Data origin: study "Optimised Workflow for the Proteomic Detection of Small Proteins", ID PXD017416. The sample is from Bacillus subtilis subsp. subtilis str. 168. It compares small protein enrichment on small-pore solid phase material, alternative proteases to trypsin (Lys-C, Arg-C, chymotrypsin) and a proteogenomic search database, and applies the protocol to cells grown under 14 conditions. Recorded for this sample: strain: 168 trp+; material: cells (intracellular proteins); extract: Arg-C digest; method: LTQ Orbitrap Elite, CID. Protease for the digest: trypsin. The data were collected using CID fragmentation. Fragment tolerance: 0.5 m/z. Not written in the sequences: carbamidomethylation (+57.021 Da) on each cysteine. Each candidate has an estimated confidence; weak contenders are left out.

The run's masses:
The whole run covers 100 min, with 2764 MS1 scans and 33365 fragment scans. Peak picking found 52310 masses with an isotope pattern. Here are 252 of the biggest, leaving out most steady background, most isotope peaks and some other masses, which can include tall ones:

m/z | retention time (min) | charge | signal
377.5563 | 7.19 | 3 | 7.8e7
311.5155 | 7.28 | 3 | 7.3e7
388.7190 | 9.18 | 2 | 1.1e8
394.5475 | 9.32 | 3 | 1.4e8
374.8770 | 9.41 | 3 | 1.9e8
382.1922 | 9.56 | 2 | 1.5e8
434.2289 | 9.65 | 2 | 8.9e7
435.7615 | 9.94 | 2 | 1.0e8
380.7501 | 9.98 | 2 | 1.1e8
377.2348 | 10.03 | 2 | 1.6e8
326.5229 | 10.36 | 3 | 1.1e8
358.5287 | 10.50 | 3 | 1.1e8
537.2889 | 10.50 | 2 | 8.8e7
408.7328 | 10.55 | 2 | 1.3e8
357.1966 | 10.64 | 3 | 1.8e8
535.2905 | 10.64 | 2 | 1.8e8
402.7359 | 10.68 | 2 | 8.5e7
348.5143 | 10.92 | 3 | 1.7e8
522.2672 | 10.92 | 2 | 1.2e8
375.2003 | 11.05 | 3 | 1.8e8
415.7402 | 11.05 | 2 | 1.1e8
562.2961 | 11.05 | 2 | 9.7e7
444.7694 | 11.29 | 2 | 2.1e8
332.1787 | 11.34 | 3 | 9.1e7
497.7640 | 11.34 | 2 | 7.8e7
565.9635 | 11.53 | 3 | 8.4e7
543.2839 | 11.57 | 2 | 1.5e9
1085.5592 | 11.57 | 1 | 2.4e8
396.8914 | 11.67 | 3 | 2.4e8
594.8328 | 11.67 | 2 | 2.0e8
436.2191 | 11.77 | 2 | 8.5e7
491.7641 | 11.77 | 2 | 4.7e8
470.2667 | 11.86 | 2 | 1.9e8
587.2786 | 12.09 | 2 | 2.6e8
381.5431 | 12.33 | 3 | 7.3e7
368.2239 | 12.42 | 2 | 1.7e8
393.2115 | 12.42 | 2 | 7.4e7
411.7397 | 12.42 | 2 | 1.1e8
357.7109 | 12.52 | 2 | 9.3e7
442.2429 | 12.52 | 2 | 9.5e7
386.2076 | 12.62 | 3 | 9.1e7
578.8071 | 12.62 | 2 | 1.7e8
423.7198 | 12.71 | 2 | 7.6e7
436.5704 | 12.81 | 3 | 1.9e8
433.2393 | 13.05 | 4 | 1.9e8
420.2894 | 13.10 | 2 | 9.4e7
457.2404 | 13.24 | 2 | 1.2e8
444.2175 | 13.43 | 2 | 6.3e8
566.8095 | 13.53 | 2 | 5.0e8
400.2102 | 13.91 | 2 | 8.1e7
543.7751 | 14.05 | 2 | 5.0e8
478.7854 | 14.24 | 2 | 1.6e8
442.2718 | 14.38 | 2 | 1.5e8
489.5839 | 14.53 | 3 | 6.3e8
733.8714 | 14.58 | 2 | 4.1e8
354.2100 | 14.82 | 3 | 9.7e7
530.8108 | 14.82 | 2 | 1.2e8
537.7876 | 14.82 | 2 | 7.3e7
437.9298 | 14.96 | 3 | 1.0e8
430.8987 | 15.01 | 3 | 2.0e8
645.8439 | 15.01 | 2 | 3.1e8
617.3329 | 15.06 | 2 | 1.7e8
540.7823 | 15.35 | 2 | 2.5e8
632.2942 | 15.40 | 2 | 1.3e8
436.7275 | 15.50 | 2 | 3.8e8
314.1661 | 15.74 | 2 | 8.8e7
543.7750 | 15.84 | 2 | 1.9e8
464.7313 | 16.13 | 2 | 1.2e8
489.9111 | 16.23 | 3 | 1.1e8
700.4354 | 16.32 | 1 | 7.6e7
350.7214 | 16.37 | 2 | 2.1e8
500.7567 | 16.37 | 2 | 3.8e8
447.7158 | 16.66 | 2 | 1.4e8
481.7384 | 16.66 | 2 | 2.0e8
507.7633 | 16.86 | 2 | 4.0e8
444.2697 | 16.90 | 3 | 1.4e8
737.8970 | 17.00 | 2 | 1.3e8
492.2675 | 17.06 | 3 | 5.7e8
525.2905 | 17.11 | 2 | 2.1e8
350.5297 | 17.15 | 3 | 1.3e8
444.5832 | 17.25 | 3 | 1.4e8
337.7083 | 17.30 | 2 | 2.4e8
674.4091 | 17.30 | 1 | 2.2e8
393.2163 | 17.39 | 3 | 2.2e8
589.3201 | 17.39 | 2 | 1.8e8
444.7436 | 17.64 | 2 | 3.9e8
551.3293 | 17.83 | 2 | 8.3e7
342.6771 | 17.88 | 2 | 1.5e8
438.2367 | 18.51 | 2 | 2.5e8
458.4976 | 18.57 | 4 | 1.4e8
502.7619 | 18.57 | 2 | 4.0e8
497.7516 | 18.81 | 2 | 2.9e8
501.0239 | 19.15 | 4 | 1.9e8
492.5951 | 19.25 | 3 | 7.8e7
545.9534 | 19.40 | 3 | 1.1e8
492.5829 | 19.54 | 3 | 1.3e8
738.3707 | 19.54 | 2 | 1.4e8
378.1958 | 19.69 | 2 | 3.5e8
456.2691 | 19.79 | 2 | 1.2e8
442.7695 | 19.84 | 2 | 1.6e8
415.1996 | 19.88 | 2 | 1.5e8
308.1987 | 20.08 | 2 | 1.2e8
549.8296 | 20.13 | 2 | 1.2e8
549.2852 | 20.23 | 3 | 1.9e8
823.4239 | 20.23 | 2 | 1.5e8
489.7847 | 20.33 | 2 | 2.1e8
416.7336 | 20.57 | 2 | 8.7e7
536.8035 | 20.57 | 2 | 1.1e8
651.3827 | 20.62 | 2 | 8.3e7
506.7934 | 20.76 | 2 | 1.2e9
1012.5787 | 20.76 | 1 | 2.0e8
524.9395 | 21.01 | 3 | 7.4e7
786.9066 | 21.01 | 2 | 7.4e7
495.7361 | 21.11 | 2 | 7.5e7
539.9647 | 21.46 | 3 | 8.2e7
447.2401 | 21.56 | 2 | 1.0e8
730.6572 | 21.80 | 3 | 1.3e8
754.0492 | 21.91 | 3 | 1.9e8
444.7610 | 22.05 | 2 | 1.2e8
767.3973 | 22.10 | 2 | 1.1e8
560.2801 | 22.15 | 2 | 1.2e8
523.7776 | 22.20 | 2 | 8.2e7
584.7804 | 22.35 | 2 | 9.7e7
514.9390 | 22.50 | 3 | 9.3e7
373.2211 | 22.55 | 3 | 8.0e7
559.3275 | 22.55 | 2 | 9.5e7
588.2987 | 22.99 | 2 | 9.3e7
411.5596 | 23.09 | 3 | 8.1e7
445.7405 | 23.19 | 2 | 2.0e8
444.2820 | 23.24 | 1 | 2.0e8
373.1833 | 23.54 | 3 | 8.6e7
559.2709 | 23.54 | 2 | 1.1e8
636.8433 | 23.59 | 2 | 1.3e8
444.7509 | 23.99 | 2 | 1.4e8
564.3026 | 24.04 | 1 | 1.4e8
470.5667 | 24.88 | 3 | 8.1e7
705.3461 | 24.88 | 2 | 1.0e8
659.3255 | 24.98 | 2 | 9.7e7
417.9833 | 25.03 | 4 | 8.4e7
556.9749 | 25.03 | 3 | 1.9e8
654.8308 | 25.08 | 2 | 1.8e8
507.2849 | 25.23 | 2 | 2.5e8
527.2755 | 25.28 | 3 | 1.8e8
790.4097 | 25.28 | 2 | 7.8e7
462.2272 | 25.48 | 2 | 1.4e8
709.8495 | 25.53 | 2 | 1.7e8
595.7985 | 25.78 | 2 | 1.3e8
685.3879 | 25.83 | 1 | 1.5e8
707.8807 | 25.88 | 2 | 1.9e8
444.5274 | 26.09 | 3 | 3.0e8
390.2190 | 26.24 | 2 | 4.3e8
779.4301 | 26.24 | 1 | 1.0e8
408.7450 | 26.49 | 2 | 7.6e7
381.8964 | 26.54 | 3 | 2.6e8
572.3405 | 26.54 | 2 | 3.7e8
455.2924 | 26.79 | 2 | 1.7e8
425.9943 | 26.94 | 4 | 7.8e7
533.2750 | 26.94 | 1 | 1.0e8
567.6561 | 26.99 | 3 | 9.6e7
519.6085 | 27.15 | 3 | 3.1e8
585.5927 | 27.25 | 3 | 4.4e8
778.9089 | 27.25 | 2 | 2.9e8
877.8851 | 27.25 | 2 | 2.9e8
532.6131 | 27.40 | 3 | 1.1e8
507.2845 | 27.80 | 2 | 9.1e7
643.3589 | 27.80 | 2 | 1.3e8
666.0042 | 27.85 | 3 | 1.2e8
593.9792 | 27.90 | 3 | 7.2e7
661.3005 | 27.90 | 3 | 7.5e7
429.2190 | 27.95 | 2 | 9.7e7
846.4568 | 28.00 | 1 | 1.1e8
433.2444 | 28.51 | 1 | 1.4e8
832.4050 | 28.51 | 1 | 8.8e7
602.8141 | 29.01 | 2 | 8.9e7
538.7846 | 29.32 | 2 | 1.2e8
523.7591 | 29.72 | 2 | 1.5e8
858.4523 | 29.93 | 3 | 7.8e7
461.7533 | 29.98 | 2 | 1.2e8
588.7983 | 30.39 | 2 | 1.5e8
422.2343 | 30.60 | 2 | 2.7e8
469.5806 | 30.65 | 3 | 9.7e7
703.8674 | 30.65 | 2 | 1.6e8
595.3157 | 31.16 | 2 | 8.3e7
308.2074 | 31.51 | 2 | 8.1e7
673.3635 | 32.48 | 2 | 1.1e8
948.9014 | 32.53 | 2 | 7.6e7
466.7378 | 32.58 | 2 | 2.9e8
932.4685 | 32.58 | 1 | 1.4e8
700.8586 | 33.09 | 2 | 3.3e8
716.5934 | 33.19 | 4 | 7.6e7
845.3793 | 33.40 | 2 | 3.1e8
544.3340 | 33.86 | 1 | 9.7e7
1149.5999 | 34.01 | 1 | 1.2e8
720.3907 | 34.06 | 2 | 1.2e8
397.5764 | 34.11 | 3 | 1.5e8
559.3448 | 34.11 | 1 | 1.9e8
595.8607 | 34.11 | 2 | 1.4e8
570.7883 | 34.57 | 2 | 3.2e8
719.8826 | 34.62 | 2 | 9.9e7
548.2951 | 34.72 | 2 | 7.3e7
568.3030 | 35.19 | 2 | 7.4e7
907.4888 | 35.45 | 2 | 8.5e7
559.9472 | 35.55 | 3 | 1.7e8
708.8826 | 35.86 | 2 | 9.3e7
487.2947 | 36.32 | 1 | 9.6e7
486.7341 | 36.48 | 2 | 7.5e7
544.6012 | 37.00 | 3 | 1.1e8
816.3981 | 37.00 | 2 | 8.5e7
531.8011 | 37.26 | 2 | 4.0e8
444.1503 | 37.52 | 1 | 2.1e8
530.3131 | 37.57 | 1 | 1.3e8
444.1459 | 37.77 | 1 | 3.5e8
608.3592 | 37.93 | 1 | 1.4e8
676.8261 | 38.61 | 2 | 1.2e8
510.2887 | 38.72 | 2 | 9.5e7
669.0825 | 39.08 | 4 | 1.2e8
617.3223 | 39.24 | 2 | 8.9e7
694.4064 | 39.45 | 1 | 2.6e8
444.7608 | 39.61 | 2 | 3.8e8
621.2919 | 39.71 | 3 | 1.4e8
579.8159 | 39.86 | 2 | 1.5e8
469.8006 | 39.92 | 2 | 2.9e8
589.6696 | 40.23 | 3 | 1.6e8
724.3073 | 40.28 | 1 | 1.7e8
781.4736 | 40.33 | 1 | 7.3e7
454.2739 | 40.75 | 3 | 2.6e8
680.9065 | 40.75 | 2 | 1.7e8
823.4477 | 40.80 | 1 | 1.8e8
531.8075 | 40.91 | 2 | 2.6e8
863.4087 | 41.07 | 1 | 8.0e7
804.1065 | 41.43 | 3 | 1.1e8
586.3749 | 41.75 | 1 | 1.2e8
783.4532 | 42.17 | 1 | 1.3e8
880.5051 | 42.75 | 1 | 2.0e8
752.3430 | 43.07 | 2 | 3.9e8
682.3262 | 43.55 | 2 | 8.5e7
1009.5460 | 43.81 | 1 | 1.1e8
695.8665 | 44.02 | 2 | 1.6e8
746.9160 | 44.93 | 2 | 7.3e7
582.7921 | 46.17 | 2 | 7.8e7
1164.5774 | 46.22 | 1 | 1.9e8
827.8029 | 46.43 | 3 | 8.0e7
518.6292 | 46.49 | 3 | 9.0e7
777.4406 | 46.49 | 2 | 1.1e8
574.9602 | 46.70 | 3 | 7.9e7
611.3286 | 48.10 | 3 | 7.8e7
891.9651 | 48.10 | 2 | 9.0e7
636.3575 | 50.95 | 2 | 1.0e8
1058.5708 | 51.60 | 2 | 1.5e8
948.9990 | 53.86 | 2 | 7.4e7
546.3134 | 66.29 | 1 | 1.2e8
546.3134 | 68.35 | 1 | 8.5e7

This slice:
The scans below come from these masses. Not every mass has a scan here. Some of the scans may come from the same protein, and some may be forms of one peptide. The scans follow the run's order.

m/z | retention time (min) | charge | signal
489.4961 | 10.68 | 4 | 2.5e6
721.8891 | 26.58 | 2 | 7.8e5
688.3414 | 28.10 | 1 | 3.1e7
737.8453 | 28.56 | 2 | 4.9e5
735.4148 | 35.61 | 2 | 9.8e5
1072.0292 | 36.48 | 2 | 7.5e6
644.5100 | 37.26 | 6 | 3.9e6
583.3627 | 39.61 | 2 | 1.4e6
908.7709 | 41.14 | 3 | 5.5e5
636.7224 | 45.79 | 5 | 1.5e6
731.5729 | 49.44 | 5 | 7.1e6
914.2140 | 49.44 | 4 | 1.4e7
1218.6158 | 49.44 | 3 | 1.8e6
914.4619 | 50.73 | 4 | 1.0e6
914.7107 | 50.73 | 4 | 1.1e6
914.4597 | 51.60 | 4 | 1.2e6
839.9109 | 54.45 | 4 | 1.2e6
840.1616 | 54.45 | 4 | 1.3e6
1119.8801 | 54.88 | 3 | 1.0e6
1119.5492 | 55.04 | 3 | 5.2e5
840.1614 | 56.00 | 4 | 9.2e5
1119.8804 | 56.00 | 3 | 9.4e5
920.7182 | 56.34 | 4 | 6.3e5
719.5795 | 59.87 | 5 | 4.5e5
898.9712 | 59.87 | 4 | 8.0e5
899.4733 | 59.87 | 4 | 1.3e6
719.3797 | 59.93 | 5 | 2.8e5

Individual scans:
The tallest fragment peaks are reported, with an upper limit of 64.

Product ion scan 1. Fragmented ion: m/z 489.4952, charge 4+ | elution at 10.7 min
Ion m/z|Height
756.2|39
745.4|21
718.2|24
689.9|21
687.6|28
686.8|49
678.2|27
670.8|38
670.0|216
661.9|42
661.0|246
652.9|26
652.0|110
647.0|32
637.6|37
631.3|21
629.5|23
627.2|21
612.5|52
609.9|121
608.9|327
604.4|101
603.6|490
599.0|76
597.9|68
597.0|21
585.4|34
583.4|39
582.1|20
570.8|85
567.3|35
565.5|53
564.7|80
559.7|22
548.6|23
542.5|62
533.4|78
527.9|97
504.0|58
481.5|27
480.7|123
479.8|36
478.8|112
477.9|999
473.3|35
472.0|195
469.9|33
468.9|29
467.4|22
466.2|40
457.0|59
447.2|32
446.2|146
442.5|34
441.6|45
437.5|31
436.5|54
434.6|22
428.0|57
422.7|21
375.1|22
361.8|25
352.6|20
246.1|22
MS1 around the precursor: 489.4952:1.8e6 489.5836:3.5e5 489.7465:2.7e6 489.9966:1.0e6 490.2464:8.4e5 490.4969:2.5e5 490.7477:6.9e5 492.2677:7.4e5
Best match: MNEKQKLESGQVHPSDK [99%]
From: tRNA-2-methylthio-N(6)-dimethylallyladenosine synthase (miaB, O31778)
Fragment assignments:
m/z 246.1: b2
m/z 375.1: b3
m/z 446.2: y4
m/z 447.2: y4 isotope
m/z 477.9: y9(2+)
m/z 527.9: y14(3+)
m/z 570.8: y15(3+)
m/z 583.4: y5
m/z 603.6: b16(3+)
m/z 608.9: y16(3+)
m/z 631.3: b5

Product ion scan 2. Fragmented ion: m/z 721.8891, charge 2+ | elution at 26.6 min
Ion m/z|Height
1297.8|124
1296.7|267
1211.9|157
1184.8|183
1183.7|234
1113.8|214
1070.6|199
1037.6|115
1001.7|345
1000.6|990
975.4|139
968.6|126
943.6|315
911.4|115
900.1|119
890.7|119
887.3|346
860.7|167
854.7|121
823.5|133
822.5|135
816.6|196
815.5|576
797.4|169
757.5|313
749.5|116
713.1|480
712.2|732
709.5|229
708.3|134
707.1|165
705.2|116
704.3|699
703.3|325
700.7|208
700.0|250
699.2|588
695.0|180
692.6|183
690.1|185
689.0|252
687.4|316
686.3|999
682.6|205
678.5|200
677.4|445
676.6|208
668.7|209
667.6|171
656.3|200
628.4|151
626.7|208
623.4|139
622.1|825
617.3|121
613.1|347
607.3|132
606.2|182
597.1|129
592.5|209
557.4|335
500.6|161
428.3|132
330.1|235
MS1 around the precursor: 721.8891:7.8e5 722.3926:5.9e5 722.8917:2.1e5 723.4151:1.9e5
Best match: AEELGKEPSELIK [50%] / AEELGKEPSEIIK [50%]
Mass alone cannot separate the I and L versions.
From: Translation initiation factor IF-2 (infB, P17889)
Fragment assignments under the best match:
m/z 330.1: b3
m/z 557.4: y10(2+)
m/z 592.5: b11(2+)
m/z 622.1: y11(2+)
m/z 628.4: b6
m/z 686.3: y6 or y12(2+)
m/z 757.5: b7
m/z 815.5: y7
m/z 816.6: y7 isotope
m/z 943.6: y8
m/z 1000.6: y9
m/z 1001.7: y9 isotope
m/z 1070.6: b10
m/z 1113.8: y10
m/z 1183.7: b11
m/z 1184.8: b11 isotope
m/z 1296.7: b12
m/z 1297.8: b12 isotope

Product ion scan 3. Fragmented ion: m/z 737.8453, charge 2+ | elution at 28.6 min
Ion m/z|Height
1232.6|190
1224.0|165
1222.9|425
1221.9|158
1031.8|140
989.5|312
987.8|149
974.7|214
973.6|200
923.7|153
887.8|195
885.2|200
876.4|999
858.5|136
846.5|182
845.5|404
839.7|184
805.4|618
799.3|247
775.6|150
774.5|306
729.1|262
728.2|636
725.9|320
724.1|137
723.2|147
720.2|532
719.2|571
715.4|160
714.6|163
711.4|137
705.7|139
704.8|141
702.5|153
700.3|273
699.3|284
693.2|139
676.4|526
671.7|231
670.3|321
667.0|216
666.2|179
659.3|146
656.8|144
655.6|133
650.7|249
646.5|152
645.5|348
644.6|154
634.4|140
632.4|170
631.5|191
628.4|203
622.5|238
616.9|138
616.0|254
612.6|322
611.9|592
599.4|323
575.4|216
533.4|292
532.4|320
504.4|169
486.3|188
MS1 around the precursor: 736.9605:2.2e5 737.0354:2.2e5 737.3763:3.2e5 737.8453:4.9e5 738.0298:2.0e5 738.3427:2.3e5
Best match: IEDQLAETAQYHG [99%]
From: Enolase (eno, P37869)
Fragment assignments:
m/z 486.3: b4
m/z 504.4: y4
m/z 575.4: y5
m/z 599.4: b5
m/z 670.3: b6
m/z 676.4: y6
m/z 805.4: y7
m/z 876.4: y8
m/z 989.5: y9
m/z 1232.6: y11

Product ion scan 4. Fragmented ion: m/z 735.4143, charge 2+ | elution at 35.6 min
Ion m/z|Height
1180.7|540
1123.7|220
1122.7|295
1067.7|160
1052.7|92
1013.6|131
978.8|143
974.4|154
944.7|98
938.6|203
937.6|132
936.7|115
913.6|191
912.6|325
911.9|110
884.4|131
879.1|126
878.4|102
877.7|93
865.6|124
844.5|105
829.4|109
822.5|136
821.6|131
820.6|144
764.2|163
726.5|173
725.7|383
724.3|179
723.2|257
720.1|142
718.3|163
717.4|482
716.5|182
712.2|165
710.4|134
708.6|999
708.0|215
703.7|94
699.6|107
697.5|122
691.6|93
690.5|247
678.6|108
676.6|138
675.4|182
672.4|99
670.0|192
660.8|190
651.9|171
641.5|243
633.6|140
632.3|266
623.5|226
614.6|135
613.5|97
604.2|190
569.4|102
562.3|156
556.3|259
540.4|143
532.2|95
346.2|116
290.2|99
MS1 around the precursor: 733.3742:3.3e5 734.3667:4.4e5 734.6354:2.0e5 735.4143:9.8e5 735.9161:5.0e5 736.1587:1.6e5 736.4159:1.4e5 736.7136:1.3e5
Best match: VKTAGPSTPVEITGL [70%] / other [30%]
From: Translation initiation factor IF-2 (infB, P17889), if the peptide is right
Fragment assignments:
m/z 290.2: y3
m/z 532.2: y5
m/z 623.5: b7-H2O
m/z 641.5: b7
m/z 822.5: b9-NH3
m/z 829.4: y8
m/z 938.6: b10
m/z 1013.6: y10
m/z 1067.7: b11
m/z 1180.7: b12

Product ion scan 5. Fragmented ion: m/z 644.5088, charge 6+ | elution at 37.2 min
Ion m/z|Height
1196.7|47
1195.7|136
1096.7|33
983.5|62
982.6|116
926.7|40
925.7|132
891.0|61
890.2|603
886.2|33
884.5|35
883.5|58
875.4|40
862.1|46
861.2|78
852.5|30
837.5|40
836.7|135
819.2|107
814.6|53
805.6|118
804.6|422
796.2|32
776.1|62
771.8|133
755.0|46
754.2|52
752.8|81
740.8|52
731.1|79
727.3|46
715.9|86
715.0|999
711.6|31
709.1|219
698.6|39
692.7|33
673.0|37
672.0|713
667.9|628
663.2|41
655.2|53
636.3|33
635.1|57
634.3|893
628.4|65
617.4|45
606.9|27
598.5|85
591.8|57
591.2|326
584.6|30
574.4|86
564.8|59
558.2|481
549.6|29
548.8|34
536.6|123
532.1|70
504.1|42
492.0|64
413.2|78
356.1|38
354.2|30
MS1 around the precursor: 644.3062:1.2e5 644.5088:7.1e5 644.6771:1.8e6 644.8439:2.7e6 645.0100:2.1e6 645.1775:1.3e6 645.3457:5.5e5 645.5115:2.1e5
Best match: not identified

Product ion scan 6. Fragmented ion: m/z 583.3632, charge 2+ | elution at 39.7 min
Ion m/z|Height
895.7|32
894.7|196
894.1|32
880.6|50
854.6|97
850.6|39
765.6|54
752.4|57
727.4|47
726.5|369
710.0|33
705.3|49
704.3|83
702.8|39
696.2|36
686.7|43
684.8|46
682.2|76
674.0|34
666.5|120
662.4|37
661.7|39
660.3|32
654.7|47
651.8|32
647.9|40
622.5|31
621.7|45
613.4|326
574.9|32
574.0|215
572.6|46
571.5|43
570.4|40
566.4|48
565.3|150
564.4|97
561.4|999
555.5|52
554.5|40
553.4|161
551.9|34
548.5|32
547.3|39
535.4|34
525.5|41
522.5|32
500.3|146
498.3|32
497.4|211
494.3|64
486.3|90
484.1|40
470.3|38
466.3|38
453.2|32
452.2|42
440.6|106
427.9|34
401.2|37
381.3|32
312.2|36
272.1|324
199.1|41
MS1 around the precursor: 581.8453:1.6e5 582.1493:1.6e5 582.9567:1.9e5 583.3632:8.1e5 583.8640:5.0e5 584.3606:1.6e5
Best match: no reliable match

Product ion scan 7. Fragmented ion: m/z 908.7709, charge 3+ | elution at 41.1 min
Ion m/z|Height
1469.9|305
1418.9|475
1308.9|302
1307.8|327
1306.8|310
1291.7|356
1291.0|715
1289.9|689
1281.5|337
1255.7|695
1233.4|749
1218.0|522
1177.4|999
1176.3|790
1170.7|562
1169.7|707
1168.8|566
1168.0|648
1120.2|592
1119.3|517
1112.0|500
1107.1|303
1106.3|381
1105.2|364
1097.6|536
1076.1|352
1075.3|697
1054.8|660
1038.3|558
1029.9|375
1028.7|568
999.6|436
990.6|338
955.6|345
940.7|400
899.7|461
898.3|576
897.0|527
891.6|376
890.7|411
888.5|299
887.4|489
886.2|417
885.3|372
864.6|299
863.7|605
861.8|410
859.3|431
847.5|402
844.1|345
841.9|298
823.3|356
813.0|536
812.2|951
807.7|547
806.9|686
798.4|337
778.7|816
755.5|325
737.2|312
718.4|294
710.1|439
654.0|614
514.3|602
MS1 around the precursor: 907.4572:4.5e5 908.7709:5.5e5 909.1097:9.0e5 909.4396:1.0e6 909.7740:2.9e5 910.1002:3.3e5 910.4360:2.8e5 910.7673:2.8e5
Best match: RIEDQLAETAQYHGINSFYNLNK [99%]
From: Enolase (eno, P37869)
Fragment assignments:
m/z 514.3: b4
m/z 654.0: y11(2+)
m/z 710.1: b12(2+)
m/z 755.5: b6
m/z 778.7: b13(2+)
m/z 798.4: y6
m/z 806.9: b14(2+)
m/z 863.7: b15(2+)
m/z 885.3: y7 or y15(2+)
m/z 955.6: b8
m/z 999.6: y8
m/z 1106.3: y19(2+)
m/z 1119.3: b19(2+)
m/z 1169.7: y10
m/z 1170.7: y10 isotope
m/z 1176.3: b20(2+)
m/z 1255.7: b11
m/z 1289.9: b22(2+)
m/z 1306.8: y11
m/z 1418.9: b12
m/z 1469.9: y12

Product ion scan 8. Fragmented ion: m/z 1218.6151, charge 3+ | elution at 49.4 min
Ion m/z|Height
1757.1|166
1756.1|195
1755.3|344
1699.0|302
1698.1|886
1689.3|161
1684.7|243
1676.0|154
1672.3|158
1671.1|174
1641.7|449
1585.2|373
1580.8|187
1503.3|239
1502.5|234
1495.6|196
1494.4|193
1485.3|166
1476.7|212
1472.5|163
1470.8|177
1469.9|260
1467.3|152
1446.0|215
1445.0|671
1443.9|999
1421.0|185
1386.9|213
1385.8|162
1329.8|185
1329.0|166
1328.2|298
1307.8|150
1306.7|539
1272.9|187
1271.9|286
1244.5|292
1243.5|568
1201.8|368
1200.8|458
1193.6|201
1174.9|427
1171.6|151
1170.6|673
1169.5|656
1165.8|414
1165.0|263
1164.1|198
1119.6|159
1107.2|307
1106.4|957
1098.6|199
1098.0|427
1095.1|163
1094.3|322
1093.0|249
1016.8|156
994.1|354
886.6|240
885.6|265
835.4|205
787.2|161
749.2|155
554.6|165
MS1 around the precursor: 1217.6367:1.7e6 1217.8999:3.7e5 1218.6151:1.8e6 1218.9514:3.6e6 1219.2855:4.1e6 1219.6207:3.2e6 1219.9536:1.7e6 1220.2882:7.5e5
Compared with scan 7, the neutral mass is about 929.53 Da heavier. The peaks in common include that scan's y10, y11, y12 and y19(2+). Shifted by that mass, divided by the ion's charge: that scan's b4 to 1443.9 (b12 here), b12(2+) to 1174.9 (b20(2+) here), b13(2+) to 1243.5 (b21(2+) here), b14(2+) to 1271.9 (b22(2+) here), b15(2+) to 1328.2 (b23(2+) here).
Best match: VAKYNQLLRIEDQLAETAQYHGINSFYNLNK [90%]
From: Enolase (eno, P37869)
Fragment assignments:
m/z 885.6: y7 or y15(2+)
m/z 1093.0: b19(2+)
m/z 1094.3: b28(3+)
m/z 1106.4: y19(2+)
m/z 1119.6: y28(3+)
m/z 1165.8: b20-H2O(2+)
m/z 1169.5: y10
m/z 1174.9: b20(2+)
m/z 1243.5: b21(2+)
m/z 1271.9: b22(2+)
m/z 1306.7: y11
m/z 1307.8: y11 isotope
m/z 1328.2: b23(2+)
m/z 1443.9: b12
m/z 1445.0: b12 isotope
m/z 1469.9: y12
m/z 1470.8: y12 isotope
m/z 1502.5: b26(2+)
m/z 1580.8: y13-NH3

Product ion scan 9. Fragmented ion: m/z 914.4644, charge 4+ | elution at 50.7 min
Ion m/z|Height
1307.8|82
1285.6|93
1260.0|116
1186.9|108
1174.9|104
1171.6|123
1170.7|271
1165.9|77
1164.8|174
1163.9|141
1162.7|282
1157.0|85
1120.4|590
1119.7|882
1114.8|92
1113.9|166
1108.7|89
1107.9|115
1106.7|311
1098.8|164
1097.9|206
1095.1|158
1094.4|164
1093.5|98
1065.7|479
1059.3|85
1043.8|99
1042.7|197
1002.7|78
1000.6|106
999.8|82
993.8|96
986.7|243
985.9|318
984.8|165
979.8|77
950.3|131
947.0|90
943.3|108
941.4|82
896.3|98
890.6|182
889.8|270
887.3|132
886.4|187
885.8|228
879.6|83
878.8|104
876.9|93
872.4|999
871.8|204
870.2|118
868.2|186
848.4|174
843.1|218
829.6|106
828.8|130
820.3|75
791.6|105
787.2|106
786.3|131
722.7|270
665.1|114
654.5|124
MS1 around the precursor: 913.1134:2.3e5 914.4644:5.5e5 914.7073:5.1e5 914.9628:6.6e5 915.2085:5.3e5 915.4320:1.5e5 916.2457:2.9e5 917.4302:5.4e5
Best match: VAKYNQLLRIEDQLAETAQYHGINSFYN(+0.98)LNK [45%] / VAKYNQLLRIEDQLAETAQYHGINSFYNLN(+0.98)K [45%]
Too few site-determining ions to place the modification firmly.
From: Enolase (eno, P37869)
Fragment assignments under the best match:
m/z 665.1: b11(2+)
m/z 722.7: b12(2+)
m/z 843.1: b14(2+)
m/z 878.8: b15(2+)
m/z 886.4: y7
m/z 887.3: y7 isotope
m/z 943.3: b16(2+)
m/z 984.8: b17-H2O(2+) or y25(3+)
m/z 985.9: y17(2+)
m/z 993.8: b17(2+)
m/z 1000.6: y8
m/z 1042.7: y18(2+)
m/z 1093.5: b19(2+)
m/z 1106.7: y19(2+)
m/z 1119.7: y28(3+)
m/z 1170.7: y10
m/z 1171.6: y10 isotope
m/z 1174.9: b20(2+)
m/z 1307.8: y11

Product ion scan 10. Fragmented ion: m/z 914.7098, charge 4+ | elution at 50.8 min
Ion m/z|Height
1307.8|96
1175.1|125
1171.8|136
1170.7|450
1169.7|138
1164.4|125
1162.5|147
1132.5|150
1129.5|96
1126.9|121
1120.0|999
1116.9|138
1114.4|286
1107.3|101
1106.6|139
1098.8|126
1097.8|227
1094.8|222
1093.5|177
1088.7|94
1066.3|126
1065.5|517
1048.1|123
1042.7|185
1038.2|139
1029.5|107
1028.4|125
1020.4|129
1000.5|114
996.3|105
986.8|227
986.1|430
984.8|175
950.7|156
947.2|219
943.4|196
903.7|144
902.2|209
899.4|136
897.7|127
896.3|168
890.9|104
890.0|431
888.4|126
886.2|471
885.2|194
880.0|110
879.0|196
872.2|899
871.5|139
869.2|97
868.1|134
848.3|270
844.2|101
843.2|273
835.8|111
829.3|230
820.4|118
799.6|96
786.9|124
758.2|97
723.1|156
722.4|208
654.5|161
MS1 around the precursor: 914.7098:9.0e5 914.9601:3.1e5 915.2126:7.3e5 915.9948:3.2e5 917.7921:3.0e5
Best match: VAKYNQLLRIEDQ(+0.98)LAETAQYHGIN(+0.98)SFYNLNK [25%] / VAKYNQLLRIEDQ(+0.98)LAETAQYHGINSFYN(+0.98)LNK [15%] / VAKYNQLLRIEDQ(+0.98)LAETAQYHGINSFYNLN(+0.98)K [10%] / VAKYNQ(+0.98)LLRIEDQLAETAQYHGIN(+0.98)SFYNLNK [10%] / other [40%]
Too few site-determining ions to place the modification firmly.
From: Enolase (eno, P37869), if the peptide is right
Fragment assignments under the best match:
m/z 879.0: b15(2+)
m/z 886.2: y15(2+)
m/z 950.7: y16(2+)
m/z 986.1: y17(2+)
m/z 1000.5: y8
m/z 1042.7: y18(2+)
m/z 1065.5: y27(3+)
m/z 1093.5: b19(2+)
m/z 1107.3: y19(2+)
m/z 1120.0: y28(3+)
m/z 1170.7: y10
m/z 1171.8: y10 isotope
m/z 1175.1: b20(2+)
m/z 1307.8: y11

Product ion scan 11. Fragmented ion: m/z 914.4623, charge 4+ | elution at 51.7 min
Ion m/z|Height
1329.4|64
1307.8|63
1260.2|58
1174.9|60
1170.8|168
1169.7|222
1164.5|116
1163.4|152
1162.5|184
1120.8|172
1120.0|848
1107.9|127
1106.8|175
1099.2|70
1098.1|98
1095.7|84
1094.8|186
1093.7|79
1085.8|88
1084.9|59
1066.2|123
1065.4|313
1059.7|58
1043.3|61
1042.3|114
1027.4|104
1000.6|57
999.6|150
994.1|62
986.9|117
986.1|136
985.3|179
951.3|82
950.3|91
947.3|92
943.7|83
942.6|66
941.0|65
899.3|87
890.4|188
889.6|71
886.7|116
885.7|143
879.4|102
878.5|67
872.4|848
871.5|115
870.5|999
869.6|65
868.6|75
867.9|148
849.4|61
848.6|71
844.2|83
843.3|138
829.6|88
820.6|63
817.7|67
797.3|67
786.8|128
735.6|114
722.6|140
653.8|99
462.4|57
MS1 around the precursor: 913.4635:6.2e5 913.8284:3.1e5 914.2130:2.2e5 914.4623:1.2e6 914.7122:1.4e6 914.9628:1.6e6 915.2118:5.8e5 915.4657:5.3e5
Best match: VAKYNQLLRIEDQ(+0.98)LAETAQYHGINSFYNLNK [25%] / VAKYNQ(+0.98)LLRIEDQLAETAQYHGINSFYNLNK [15%] / VAKYN(+0.98)QLLRIEDQLAETAQYHGINSFYNLNK [15%] / VAKYNQLLRIEDQLAETAQ(+0.98)YHGINSFYNLNK [15%] / other [30%]
Too few site-determining ions to place the modification firmly.
From: Enolase (eno, P37869), if the peptide is right
Fragment assignments under the best match:
m/z 462.4: b4
m/z 722.6: b12(2+)
m/z 735.6: y12(2+)
m/z 817.7: b7
m/z 868.6: y7-NH3
m/z 879.4: b15(2+)
m/z 885.7: y15(2+) or y7
m/z 943.7: b16(2+)
m/z 950.3: y16(2+)
m/z 994.1: b17(2+)
m/z 999.6: y8
m/z 1000.6: y8 isotope
m/z 1027.4: y26(3+)
m/z 1042.3: y18(2+)
m/z 1065.4: y27(3+)
m/z 1084.9: b19-H2O(2+)
m/z 1093.7: b19(2+)
m/z 1094.8: y9-H2O or b28(3+)
m/z 1106.8: y19(2+)
m/z 1120.0: y28(3+)
m/z 1169.7: y10
m/z 1170.8: y10 isotope

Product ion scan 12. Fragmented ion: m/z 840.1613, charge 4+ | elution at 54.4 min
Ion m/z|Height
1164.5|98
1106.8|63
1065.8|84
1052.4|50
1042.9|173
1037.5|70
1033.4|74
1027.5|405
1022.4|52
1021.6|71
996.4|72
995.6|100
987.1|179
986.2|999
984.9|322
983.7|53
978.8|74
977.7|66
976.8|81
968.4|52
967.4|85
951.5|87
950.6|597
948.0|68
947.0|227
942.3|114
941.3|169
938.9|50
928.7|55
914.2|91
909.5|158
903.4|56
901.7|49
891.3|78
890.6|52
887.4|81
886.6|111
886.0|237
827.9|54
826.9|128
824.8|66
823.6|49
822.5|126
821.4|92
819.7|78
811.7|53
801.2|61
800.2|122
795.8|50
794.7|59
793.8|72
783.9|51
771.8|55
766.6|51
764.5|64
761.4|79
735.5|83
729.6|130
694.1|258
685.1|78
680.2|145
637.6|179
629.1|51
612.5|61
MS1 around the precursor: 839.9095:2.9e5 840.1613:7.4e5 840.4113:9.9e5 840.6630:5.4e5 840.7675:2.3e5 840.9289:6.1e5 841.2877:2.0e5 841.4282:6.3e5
Best match: YNQLLRIEDQLAETAQYHGINSFYN(+0.98)LNK at M+1 [25%] / YNQLLRIEDQLAETAQYHGINSFYN(+0.98)LN(+0.98)K [10%] / YNQLLRIEDQ(+0.98)LAETAQYHGINSFYN(+0.98)LNK [5%] / YNQLLRIEDQ(+0.98)LAETAQYHGINSFYNLN(+0.98)K [5%] / other [55%]
From: Enolase (eno, P37869), if the peptide is right
Fragment assignments under the best match:
m/z 637.6: b10(2+)
m/z 694.1: b11(2+)
m/z 729.6: b12(2+)
m/z 800.2: y13(2+)
m/z 886.0: y15(2+)
m/z 947.0: y24(3+)
m/z 950.6: y16(2+)
m/z 984.9: y25(3+)
m/z 986.2: y17(2+)
m/z 1027.5: y26(3+)
m/z 1042.9: y18(2+)
m/z 1164.5: y20(2+)

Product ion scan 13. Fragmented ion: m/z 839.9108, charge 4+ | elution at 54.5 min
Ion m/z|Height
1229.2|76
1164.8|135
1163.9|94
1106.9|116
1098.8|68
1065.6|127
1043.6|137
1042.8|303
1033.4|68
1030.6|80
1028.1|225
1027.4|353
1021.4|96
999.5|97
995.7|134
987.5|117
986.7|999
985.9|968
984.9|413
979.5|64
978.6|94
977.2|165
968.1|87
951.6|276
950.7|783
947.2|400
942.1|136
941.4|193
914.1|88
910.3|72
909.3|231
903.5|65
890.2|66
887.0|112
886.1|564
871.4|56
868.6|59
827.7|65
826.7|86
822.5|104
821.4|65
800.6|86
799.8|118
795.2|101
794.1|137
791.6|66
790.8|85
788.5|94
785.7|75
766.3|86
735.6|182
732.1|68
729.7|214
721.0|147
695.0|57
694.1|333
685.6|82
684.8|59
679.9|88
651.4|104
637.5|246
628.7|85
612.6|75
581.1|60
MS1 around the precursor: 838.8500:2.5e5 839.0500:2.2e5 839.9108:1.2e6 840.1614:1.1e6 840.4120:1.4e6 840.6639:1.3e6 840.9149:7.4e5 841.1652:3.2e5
Best match: YNQLLRIEDQLAETAQ(+0.98)YHGINSFYNLNK [80%] / YNQLLRIEDQLAETAQYHGIN(+0.98)SFYNLNK [10%]
Too few site-determining ions to place the modification firmly.
From: Enolase (eno, P37869)
Fragment assignments under the best match:
m/z 637.5: b10(2+)
m/z 651.4: y5
m/z 694.1: b11(2+)
m/z 729.7: b12(2+)
m/z 735.6: y12(2+)
m/z 788.5: b6
m/z 794.1: b13(2+)
m/z 886.1: y15(2+)
m/z 909.3: y23(3+)
m/z 947.2: y24(3+)
m/z 950.7: y16(2+)
m/z 984.9: y25(3+)
m/z 985.9: y17(2+)
m/z 999.5: y8
m/z 1027.4: y26(3+)
m/z 1030.6: b8
m/z 1042.8: y18(2+)
m/z 1106.9: y19(2+)
m/z 1163.9: y20(2+)

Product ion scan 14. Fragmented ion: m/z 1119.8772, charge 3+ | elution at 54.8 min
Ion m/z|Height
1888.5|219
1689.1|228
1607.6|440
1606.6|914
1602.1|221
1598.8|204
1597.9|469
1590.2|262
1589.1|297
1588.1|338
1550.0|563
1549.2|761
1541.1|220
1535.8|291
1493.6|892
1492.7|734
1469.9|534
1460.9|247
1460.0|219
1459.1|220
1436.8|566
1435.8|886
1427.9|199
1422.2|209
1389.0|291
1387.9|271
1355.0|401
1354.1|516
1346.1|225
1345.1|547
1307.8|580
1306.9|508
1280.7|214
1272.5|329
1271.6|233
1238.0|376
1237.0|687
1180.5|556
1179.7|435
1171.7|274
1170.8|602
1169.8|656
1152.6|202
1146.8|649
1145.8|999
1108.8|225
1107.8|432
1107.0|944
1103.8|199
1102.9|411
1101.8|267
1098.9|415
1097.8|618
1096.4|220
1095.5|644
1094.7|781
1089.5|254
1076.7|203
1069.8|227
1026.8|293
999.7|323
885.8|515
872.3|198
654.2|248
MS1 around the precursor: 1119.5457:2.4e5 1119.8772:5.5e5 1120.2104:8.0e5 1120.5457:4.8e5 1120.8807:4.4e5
Best match: YNQLLRIEDQ(+0.98)LAETAQ(+0.98)YHGINSFYNLNK [35%] / YNQLLRIEDQ(+0.98)LAETAQYHGIN(+0.98)SFYNLNK [25%] / YNQ(+0.98)LLRIEDQLAETAQ(+0.98)YHGINSFYNLNK [10%] / YNQ(+0.98)LLRIEDQLAETAQYHGIN(+0.98)SFYNLNK [5%] / other [25%]
Too few site-determining ions to place the modification firmly.
From: Enolase (eno, P37869), if the peptide is right
Fragment assignments under the best match:
m/z 654.2: y11(2+)
m/z 999.7: y8
m/z 1026.8: b17(2+)
m/z 1107.0: y19(2+)
m/z 1145.8: b9
m/z 1146.8: b9 isotope
m/z 1169.8: y10
m/z 1170.8: y10 isotope
m/z 1180.5: b20(2+)
m/z 1280.7: b22(2+)
m/z 1306.9: y11
m/z 1354.1: b23(2+)
m/z 1387.9: b11
m/z 1389.0: b11 isotope
m/z 1435.8: b24(2+)
m/z 1459.1: b12
m/z 1460.0: b12 isotope
m/z 1469.9: y12
m/z 1492.7: b25(2+)
m/z 1541.1: y26(2+)
m/z 1549.2: b26(2+)
m/z 1588.1: b13
m/z 1589.1: b13 isotope
m/z 1597.9: y27(2+)
m/z 1606.6: b27(2+)
m/z 1689.1: b14

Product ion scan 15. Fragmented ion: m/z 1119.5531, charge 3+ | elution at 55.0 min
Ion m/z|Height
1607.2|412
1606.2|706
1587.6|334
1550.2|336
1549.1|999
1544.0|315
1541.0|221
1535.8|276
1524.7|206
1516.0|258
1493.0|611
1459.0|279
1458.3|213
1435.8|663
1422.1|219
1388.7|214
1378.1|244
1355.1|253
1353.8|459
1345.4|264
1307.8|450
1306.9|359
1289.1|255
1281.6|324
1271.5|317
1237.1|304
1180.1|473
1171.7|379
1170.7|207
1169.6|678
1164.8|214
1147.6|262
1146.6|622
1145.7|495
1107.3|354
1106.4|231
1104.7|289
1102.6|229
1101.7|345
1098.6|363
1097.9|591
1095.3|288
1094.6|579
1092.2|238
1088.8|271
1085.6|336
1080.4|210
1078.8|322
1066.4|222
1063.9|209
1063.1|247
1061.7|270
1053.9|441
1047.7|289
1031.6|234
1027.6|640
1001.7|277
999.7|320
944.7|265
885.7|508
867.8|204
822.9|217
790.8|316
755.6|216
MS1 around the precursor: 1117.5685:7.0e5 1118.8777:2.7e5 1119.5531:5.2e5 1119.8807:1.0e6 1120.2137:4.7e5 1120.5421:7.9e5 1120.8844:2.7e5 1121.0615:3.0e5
Best match: YN(+0.98)QLLRIEDQLAETAQYHGINSFYNLNK [35%] / YNQ(+0.98)LLRIEDQLAETAQYHGINSFYNLNK [30%] / YNQLLRIEDQ(+0.98)LAETAQYHGINSFYNLNK [10%] / YNQLLRIEDQLAETAQ(+0.98)YHGINSFYNLNK [5%] / other [20%]
Too few site-determining ions to place the modification firmly.
From: Enolase (eno, P37869)
Fragment assignments under the best match:
m/z 885.7: y15(2+) or y7
m/z 944.7: b16(2+)
m/z 999.7: y8
m/z 1031.6: b8
m/z 1094.6: b18(2+)
m/z 1106.4: y19(2+)
m/z 1146.6: b9
m/z 1147.6: b9 isotope
m/z 1169.6: y10
m/z 1170.7: y10 isotope
m/z 1180.1: b20(2+)
m/z 1306.9: y11
m/z 1353.8: b23(2+)
m/z 1549.1: b26(2+)
m/z 1606.2: b27(2+)

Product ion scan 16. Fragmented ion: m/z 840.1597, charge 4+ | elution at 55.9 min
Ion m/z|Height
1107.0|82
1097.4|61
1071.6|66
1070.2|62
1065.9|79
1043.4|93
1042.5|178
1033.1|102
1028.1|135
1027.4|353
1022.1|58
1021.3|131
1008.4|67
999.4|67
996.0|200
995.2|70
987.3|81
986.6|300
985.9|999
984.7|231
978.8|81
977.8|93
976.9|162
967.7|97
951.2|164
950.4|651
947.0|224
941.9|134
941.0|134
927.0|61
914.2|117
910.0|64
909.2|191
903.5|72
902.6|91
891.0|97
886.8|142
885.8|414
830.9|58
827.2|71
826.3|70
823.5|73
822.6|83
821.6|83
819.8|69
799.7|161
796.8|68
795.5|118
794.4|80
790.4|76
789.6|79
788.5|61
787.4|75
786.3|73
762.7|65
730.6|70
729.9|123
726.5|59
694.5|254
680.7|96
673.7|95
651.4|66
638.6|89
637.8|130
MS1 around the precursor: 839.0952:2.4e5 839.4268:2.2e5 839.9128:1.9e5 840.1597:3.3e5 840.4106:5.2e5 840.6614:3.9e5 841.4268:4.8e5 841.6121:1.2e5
Best match: YNQLLRIEDQ(+0.98)LAETAQ(+0.98)YHGINSFYNLNK [15%] / YN(+0.98)QLLRIEDQLAETAQ(+0.98)YHGINSFYNLNK [10%] / YNQLLRIEDQ(+0.98)LAETAQYHGINSFYN(+0.98)LNK [10%] / YNQLLRIEDQ(+0.98)LAETAQYHGINSFYNLN(+0.98)K [10%] / other [55%]
Too few site-determining ions to place the modification firmly.
From: Enolase (eno, P37869), if the peptide is right
Fragment assignments under the best match:
m/z 637.8: b10(2+)
m/z 651.4: y5
m/z 694.5: b11(2+)
m/z 729.9: b12(2+)
m/z 794.4: b13(2+)
m/z 885.8: y15(2+) or y7
m/z 950.4: y16(2+)
m/z 985.9: y17(2+)
m/z 999.4: y8
m/z 1042.5: y18(2+)
m/z 1107.0: y19(2+)

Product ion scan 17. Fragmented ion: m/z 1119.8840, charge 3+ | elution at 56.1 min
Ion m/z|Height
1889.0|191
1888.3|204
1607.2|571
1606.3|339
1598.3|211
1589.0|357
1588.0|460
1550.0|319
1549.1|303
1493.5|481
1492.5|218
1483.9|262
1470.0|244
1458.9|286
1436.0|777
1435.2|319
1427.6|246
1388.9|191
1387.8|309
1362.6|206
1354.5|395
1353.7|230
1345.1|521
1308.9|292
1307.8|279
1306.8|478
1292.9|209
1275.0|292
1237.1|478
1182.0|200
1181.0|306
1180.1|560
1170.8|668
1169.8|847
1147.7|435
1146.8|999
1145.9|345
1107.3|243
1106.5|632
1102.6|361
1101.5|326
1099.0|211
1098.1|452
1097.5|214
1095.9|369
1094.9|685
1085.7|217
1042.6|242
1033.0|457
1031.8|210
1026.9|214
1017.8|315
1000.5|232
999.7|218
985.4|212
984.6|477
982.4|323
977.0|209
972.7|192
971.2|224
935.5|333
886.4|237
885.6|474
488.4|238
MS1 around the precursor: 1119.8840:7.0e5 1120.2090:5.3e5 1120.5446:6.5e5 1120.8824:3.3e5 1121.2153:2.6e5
Best match: YN(+0.98)QLLRIEDQLAETAQ(+0.98)YHGINSFYNLNK [25%] / YNQ(+0.98)LLRIEDQLAETAQ(+0.98)YHGINSFYNLNK [20%] / YN(+0.98)Q(+0.98)LLRIEDQLAETAQYHGINSFYNLNK [10%] / YN(+0.98)QLLRIEDQ(+0.98)LAETAQYHGINSFYNLNK [5%] / other [40%]
Too few site-determining ions to place the modification firmly.
From: Enolase (eno, P37869), if the peptide is right
Fragment assignments under the best match:
m/z 488.4: y4
m/z 885.6: y7
m/z 984.6: y25(3+)
m/z 999.7: y8
m/z 1017.8: b17-H2O(2+)
m/z 1026.9: b17(2+)
m/z 1031.8: b8
m/z 1042.6: y18(2+)
m/z 1106.5: y19(2+)
m/z 1146.8: b9
m/z 1147.7: b9 isotope
m/z 1169.8: y10
m/z 1170.8: y10 isotope
m/z 1180.1: b20(2+)
m/z 1237.1: b21(2+)
m/z 1306.8: y11
m/z 1307.8: y11 isotope
m/z 1354.5: b23(2+)
m/z 1387.8: b11
m/z 1388.9: b11 isotope
m/z 1436.0: b24(2+)
m/z 1458.9: b12
m/z 1470.0: y12
m/z 1483.9: b25-H2O(2+)
m/z 1588.0: b13
m/z 1589.0: b13 isotope
m/z 1606.3: b27(2+)

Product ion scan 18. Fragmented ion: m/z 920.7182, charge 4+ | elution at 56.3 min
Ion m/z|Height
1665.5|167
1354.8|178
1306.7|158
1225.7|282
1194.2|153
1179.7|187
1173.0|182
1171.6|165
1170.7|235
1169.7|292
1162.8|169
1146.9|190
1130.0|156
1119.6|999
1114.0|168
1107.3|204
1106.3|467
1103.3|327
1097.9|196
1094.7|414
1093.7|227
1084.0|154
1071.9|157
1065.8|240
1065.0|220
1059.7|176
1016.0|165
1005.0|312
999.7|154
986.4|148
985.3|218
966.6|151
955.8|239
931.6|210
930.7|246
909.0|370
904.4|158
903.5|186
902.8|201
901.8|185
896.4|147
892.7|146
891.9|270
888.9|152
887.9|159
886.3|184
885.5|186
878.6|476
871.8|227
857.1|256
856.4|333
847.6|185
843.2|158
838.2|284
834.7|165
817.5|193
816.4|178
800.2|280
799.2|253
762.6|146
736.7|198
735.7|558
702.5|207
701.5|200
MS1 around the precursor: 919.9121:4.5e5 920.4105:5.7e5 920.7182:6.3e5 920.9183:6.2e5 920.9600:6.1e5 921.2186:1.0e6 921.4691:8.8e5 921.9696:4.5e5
Best match: unidentified

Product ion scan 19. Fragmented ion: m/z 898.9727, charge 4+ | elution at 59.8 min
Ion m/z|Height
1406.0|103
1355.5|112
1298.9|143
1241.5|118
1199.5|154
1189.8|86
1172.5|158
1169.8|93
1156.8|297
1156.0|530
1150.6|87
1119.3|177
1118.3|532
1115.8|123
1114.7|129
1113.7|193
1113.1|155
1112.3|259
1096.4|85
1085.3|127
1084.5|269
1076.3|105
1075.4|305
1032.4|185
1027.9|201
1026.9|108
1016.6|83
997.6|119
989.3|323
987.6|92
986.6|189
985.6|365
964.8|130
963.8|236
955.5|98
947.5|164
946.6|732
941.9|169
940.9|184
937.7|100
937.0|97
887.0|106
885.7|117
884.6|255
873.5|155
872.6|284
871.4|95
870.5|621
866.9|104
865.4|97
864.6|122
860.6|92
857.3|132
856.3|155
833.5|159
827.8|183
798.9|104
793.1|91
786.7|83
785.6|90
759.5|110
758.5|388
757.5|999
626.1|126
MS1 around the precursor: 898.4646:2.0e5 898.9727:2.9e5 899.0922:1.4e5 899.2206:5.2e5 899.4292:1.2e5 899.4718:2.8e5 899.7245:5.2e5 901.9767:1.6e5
Best match: KIEEEGVVLSDQVLKVDSFLNHQIDPLLMQR [99%]
From: Xanthine phosphoribosyltransferase (xpt, P42085)
Fragment assignments:
m/z 626.1: y10(2+)
m/z 757.5: y6
m/z 758.5: y6 isotope
m/z 870.5: b23(3+)
m/z 872.6: y7
m/z 873.5: y7 isotope
m/z 884.6: b8
m/z 885.7: b8 isotope
m/z 946.6: b25(3+)
m/z 963.8: y16(2+)
m/z 985.6: y8
m/z 986.6: y8 isotope
m/z 989.3: y26(3+)
m/z 997.6: b9
m/z 1027.9: y17(2+)
m/z 1113.7: y9
m/z 1114.7: y9 isotope
m/z 1118.3: y29(3+)
m/z 1156.0: y30(3+)
m/z 1298.9: y22(2+)
m/z 1355.5: y23(2+)

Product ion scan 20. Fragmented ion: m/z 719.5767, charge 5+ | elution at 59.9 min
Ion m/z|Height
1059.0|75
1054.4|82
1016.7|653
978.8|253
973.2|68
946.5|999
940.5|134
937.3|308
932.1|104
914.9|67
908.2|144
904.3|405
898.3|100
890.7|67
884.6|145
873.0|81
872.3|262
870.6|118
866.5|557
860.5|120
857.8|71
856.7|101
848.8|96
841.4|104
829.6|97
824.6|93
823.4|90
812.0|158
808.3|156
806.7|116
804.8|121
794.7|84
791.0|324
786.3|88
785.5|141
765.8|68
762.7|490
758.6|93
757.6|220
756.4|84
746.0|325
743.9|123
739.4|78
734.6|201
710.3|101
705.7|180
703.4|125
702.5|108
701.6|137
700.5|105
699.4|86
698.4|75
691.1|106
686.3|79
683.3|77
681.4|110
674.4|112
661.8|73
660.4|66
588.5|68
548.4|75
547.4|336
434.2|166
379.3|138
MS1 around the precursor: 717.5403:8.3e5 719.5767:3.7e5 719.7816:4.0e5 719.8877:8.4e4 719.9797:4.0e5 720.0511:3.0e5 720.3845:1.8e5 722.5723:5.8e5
Best match: KIEEEGVVLSDQVLKVDSFLNHQIDPLLMQR at M+1 [35%] / KIEEEGVVLSDQ(+0.98)VLKVDSFLNHQIDPLLMQR [25%] / KIEEEGVVLSDQVLKVDSFLNHQ(+0.98)IDPLLMQR [10%] / KIEEEGVVLSDQVLKVDSFLN(+0.98)HQIDPLLMQR [10%] / other [20%]
From: Xanthine phosphoribosyltransferase (xpt, P42085)
Fragment assignments under the best match:
m/z 379.3: y6(2+)
m/z 434.2: y3
m/z 547.4: y4
m/z 548.4: y4 isotope
m/z 660.4: y5
m/z 686.3: b6
m/z 756.4: y19(3+)
m/z 757.6: y6
m/z 758.6: y6 isotope
m/z 785.5: b7
m/z 856.7: y14(2+) or a8
m/z 866.5: y22(3+) or b8-H2O
m/z 884.6: b8
m/z 904.3: y23(3+)
m/z 937.3: y24(3+)
m/z 946.5: b25(3+)
m/z 1059.0: b19(2+)

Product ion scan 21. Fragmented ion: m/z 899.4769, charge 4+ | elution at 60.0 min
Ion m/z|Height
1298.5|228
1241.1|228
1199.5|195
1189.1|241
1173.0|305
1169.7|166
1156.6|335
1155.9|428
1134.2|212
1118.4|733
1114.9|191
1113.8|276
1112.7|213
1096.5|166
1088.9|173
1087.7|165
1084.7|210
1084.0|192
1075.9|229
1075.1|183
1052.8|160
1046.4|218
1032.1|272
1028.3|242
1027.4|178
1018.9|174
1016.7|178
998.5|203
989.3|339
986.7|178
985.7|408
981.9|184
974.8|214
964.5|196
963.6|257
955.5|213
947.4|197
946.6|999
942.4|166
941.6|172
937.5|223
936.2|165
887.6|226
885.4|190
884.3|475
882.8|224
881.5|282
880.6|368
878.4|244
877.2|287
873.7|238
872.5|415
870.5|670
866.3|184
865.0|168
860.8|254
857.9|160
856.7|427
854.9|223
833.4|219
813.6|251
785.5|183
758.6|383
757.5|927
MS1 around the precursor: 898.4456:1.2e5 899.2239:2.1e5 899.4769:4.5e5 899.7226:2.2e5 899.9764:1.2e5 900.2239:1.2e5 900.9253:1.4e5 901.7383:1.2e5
Best match: KIEEEGVVLSDQVLKVDSFLNHQIDPLLMQR at M+2 [80%] / KIEEEGVVLSDQVLKVDSFLN(+0.98)HQIDPLLMQR at M+1 [15%]
The 1 Da shift has two readings: isotope or deamidation.
From: Xanthine phosphoribosyltransferase (xpt, P42085)
Fragment assignments under the best match:
m/z 757.5: y6
m/z 758.6: y6 isotope
m/z 785.5: b7
m/z 870.5: b23(3+)
m/z 872.5: y7
m/z 873.7: y7 isotope
m/z 884.3: b16(2+)
m/z 941.6: b17(2+)
m/z 946.6: b25(3+)
m/z 963.6: y16(2+)
m/z 985.7: y8
m/z 986.7: y8 isotope
m/z 989.3: y26(3+)
m/z 1084.7: b10
m/z 1113.8: y9
m/z 1114.9: y9 isotope
m/z 1155.9: y30(3+)

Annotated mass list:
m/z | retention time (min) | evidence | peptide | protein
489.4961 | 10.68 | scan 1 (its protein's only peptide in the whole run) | MNEKQKLESGQVHPSDK | miaB (rests on one peptide)
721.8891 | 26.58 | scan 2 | AEELGKEPSELIK (I or L uncertain) | infB
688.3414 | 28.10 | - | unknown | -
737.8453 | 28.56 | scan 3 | IEDQLAETAQYHG | eno
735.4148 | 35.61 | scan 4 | VKTAGPSTPVEITGL (uncertain) | infB, if the peptide is right
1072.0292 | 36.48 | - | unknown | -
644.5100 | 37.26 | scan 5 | unknown | -
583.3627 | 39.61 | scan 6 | unknown | -
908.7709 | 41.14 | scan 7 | RIEDQLAETAQYHGINSFYNLNK | eno
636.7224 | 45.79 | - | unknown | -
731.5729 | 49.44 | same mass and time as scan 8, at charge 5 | VAKYNQLLRIEDQLAETAQYHGINSFYNLNK | eno
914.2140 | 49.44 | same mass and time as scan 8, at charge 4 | VAKYNQLLRIEDQLAETAQYHGINSFYNLNK | eno
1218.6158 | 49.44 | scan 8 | VAKYNQLLRIEDQLAETAQYHGINSFYNLNK | eno
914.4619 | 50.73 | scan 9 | VAKYNQLLRIEDQLAETAQYHGINSFYN(+0.98)LNK (site uncertain) | eno
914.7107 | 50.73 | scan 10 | VAKYNQLLRIEDQ(+0.98)LAETAQYHGIN(+0.98)SFYNLNK (only a guess) | eno, if the peptide is right
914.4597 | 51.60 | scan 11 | VAKYNQLLRIEDQ(+0.98)LAETAQYHGINSFYNLNK (only a guess) | eno, if the peptide is right
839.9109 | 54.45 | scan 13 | YNQLLRIEDQLAETAQ(+0.98)YHGINSFYNLNK (site uncertain) | eno
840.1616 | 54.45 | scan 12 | YNQLLRIEDQLAETAQYHGINSFYN(+0.98)LNK at M+1 (only a guess) | eno, if the peptide is right
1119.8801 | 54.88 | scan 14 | YNQLLRIEDQ(+0.98)LAETAQ(+0.98)YHGINSFYNLNK (only a guess) | eno, if the peptide is right
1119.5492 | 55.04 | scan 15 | YN(+0.98)QLLRIEDQLAETAQYHGINSFYNLNK (site uncertain) | eno
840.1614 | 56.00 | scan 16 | YNQLLRIEDQ(+0.98)LAETAQ(+0.98)YHGINSFYNLNK (only a guess) | eno, if the peptide is right
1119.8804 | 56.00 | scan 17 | YN(+0.98)QLLRIEDQLAETAQ(+0.98)YHGINSFYNLNK (only a guess) | eno, if the peptide is right
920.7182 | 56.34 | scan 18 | unknown | -
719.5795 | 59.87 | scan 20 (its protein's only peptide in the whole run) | KIEEEGVVLSDQVLKVDSFLNHQIDPLLMQR at M+1 (modification uncertain) | xpt (rests on one peptide)
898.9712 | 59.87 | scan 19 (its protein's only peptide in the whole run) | KIEEEGVVLSDQVLKVDSFLNHQIDPLLMQR | xpt (rests on one peptide)
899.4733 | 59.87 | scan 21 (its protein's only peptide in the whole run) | KIEEEGVVLSDQVLKVDSFLNHQIDPLLMQR at M+2 (uncertain) | xpt (rests on one peptide)
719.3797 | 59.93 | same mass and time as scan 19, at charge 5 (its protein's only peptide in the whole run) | KIEEEGVVLSDQVLKVDSFLNHQIDPLLMQR | xpt (rests on one peptide)

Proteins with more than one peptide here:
- Scans 3, 7, 8, 9, 13 and 15: 4 peptides of Enolase (eno, P37869). These scans cover residues 400-430 of its 430 residues. Scans 10, 11, 12, 14, 16 and 17 may belong here too.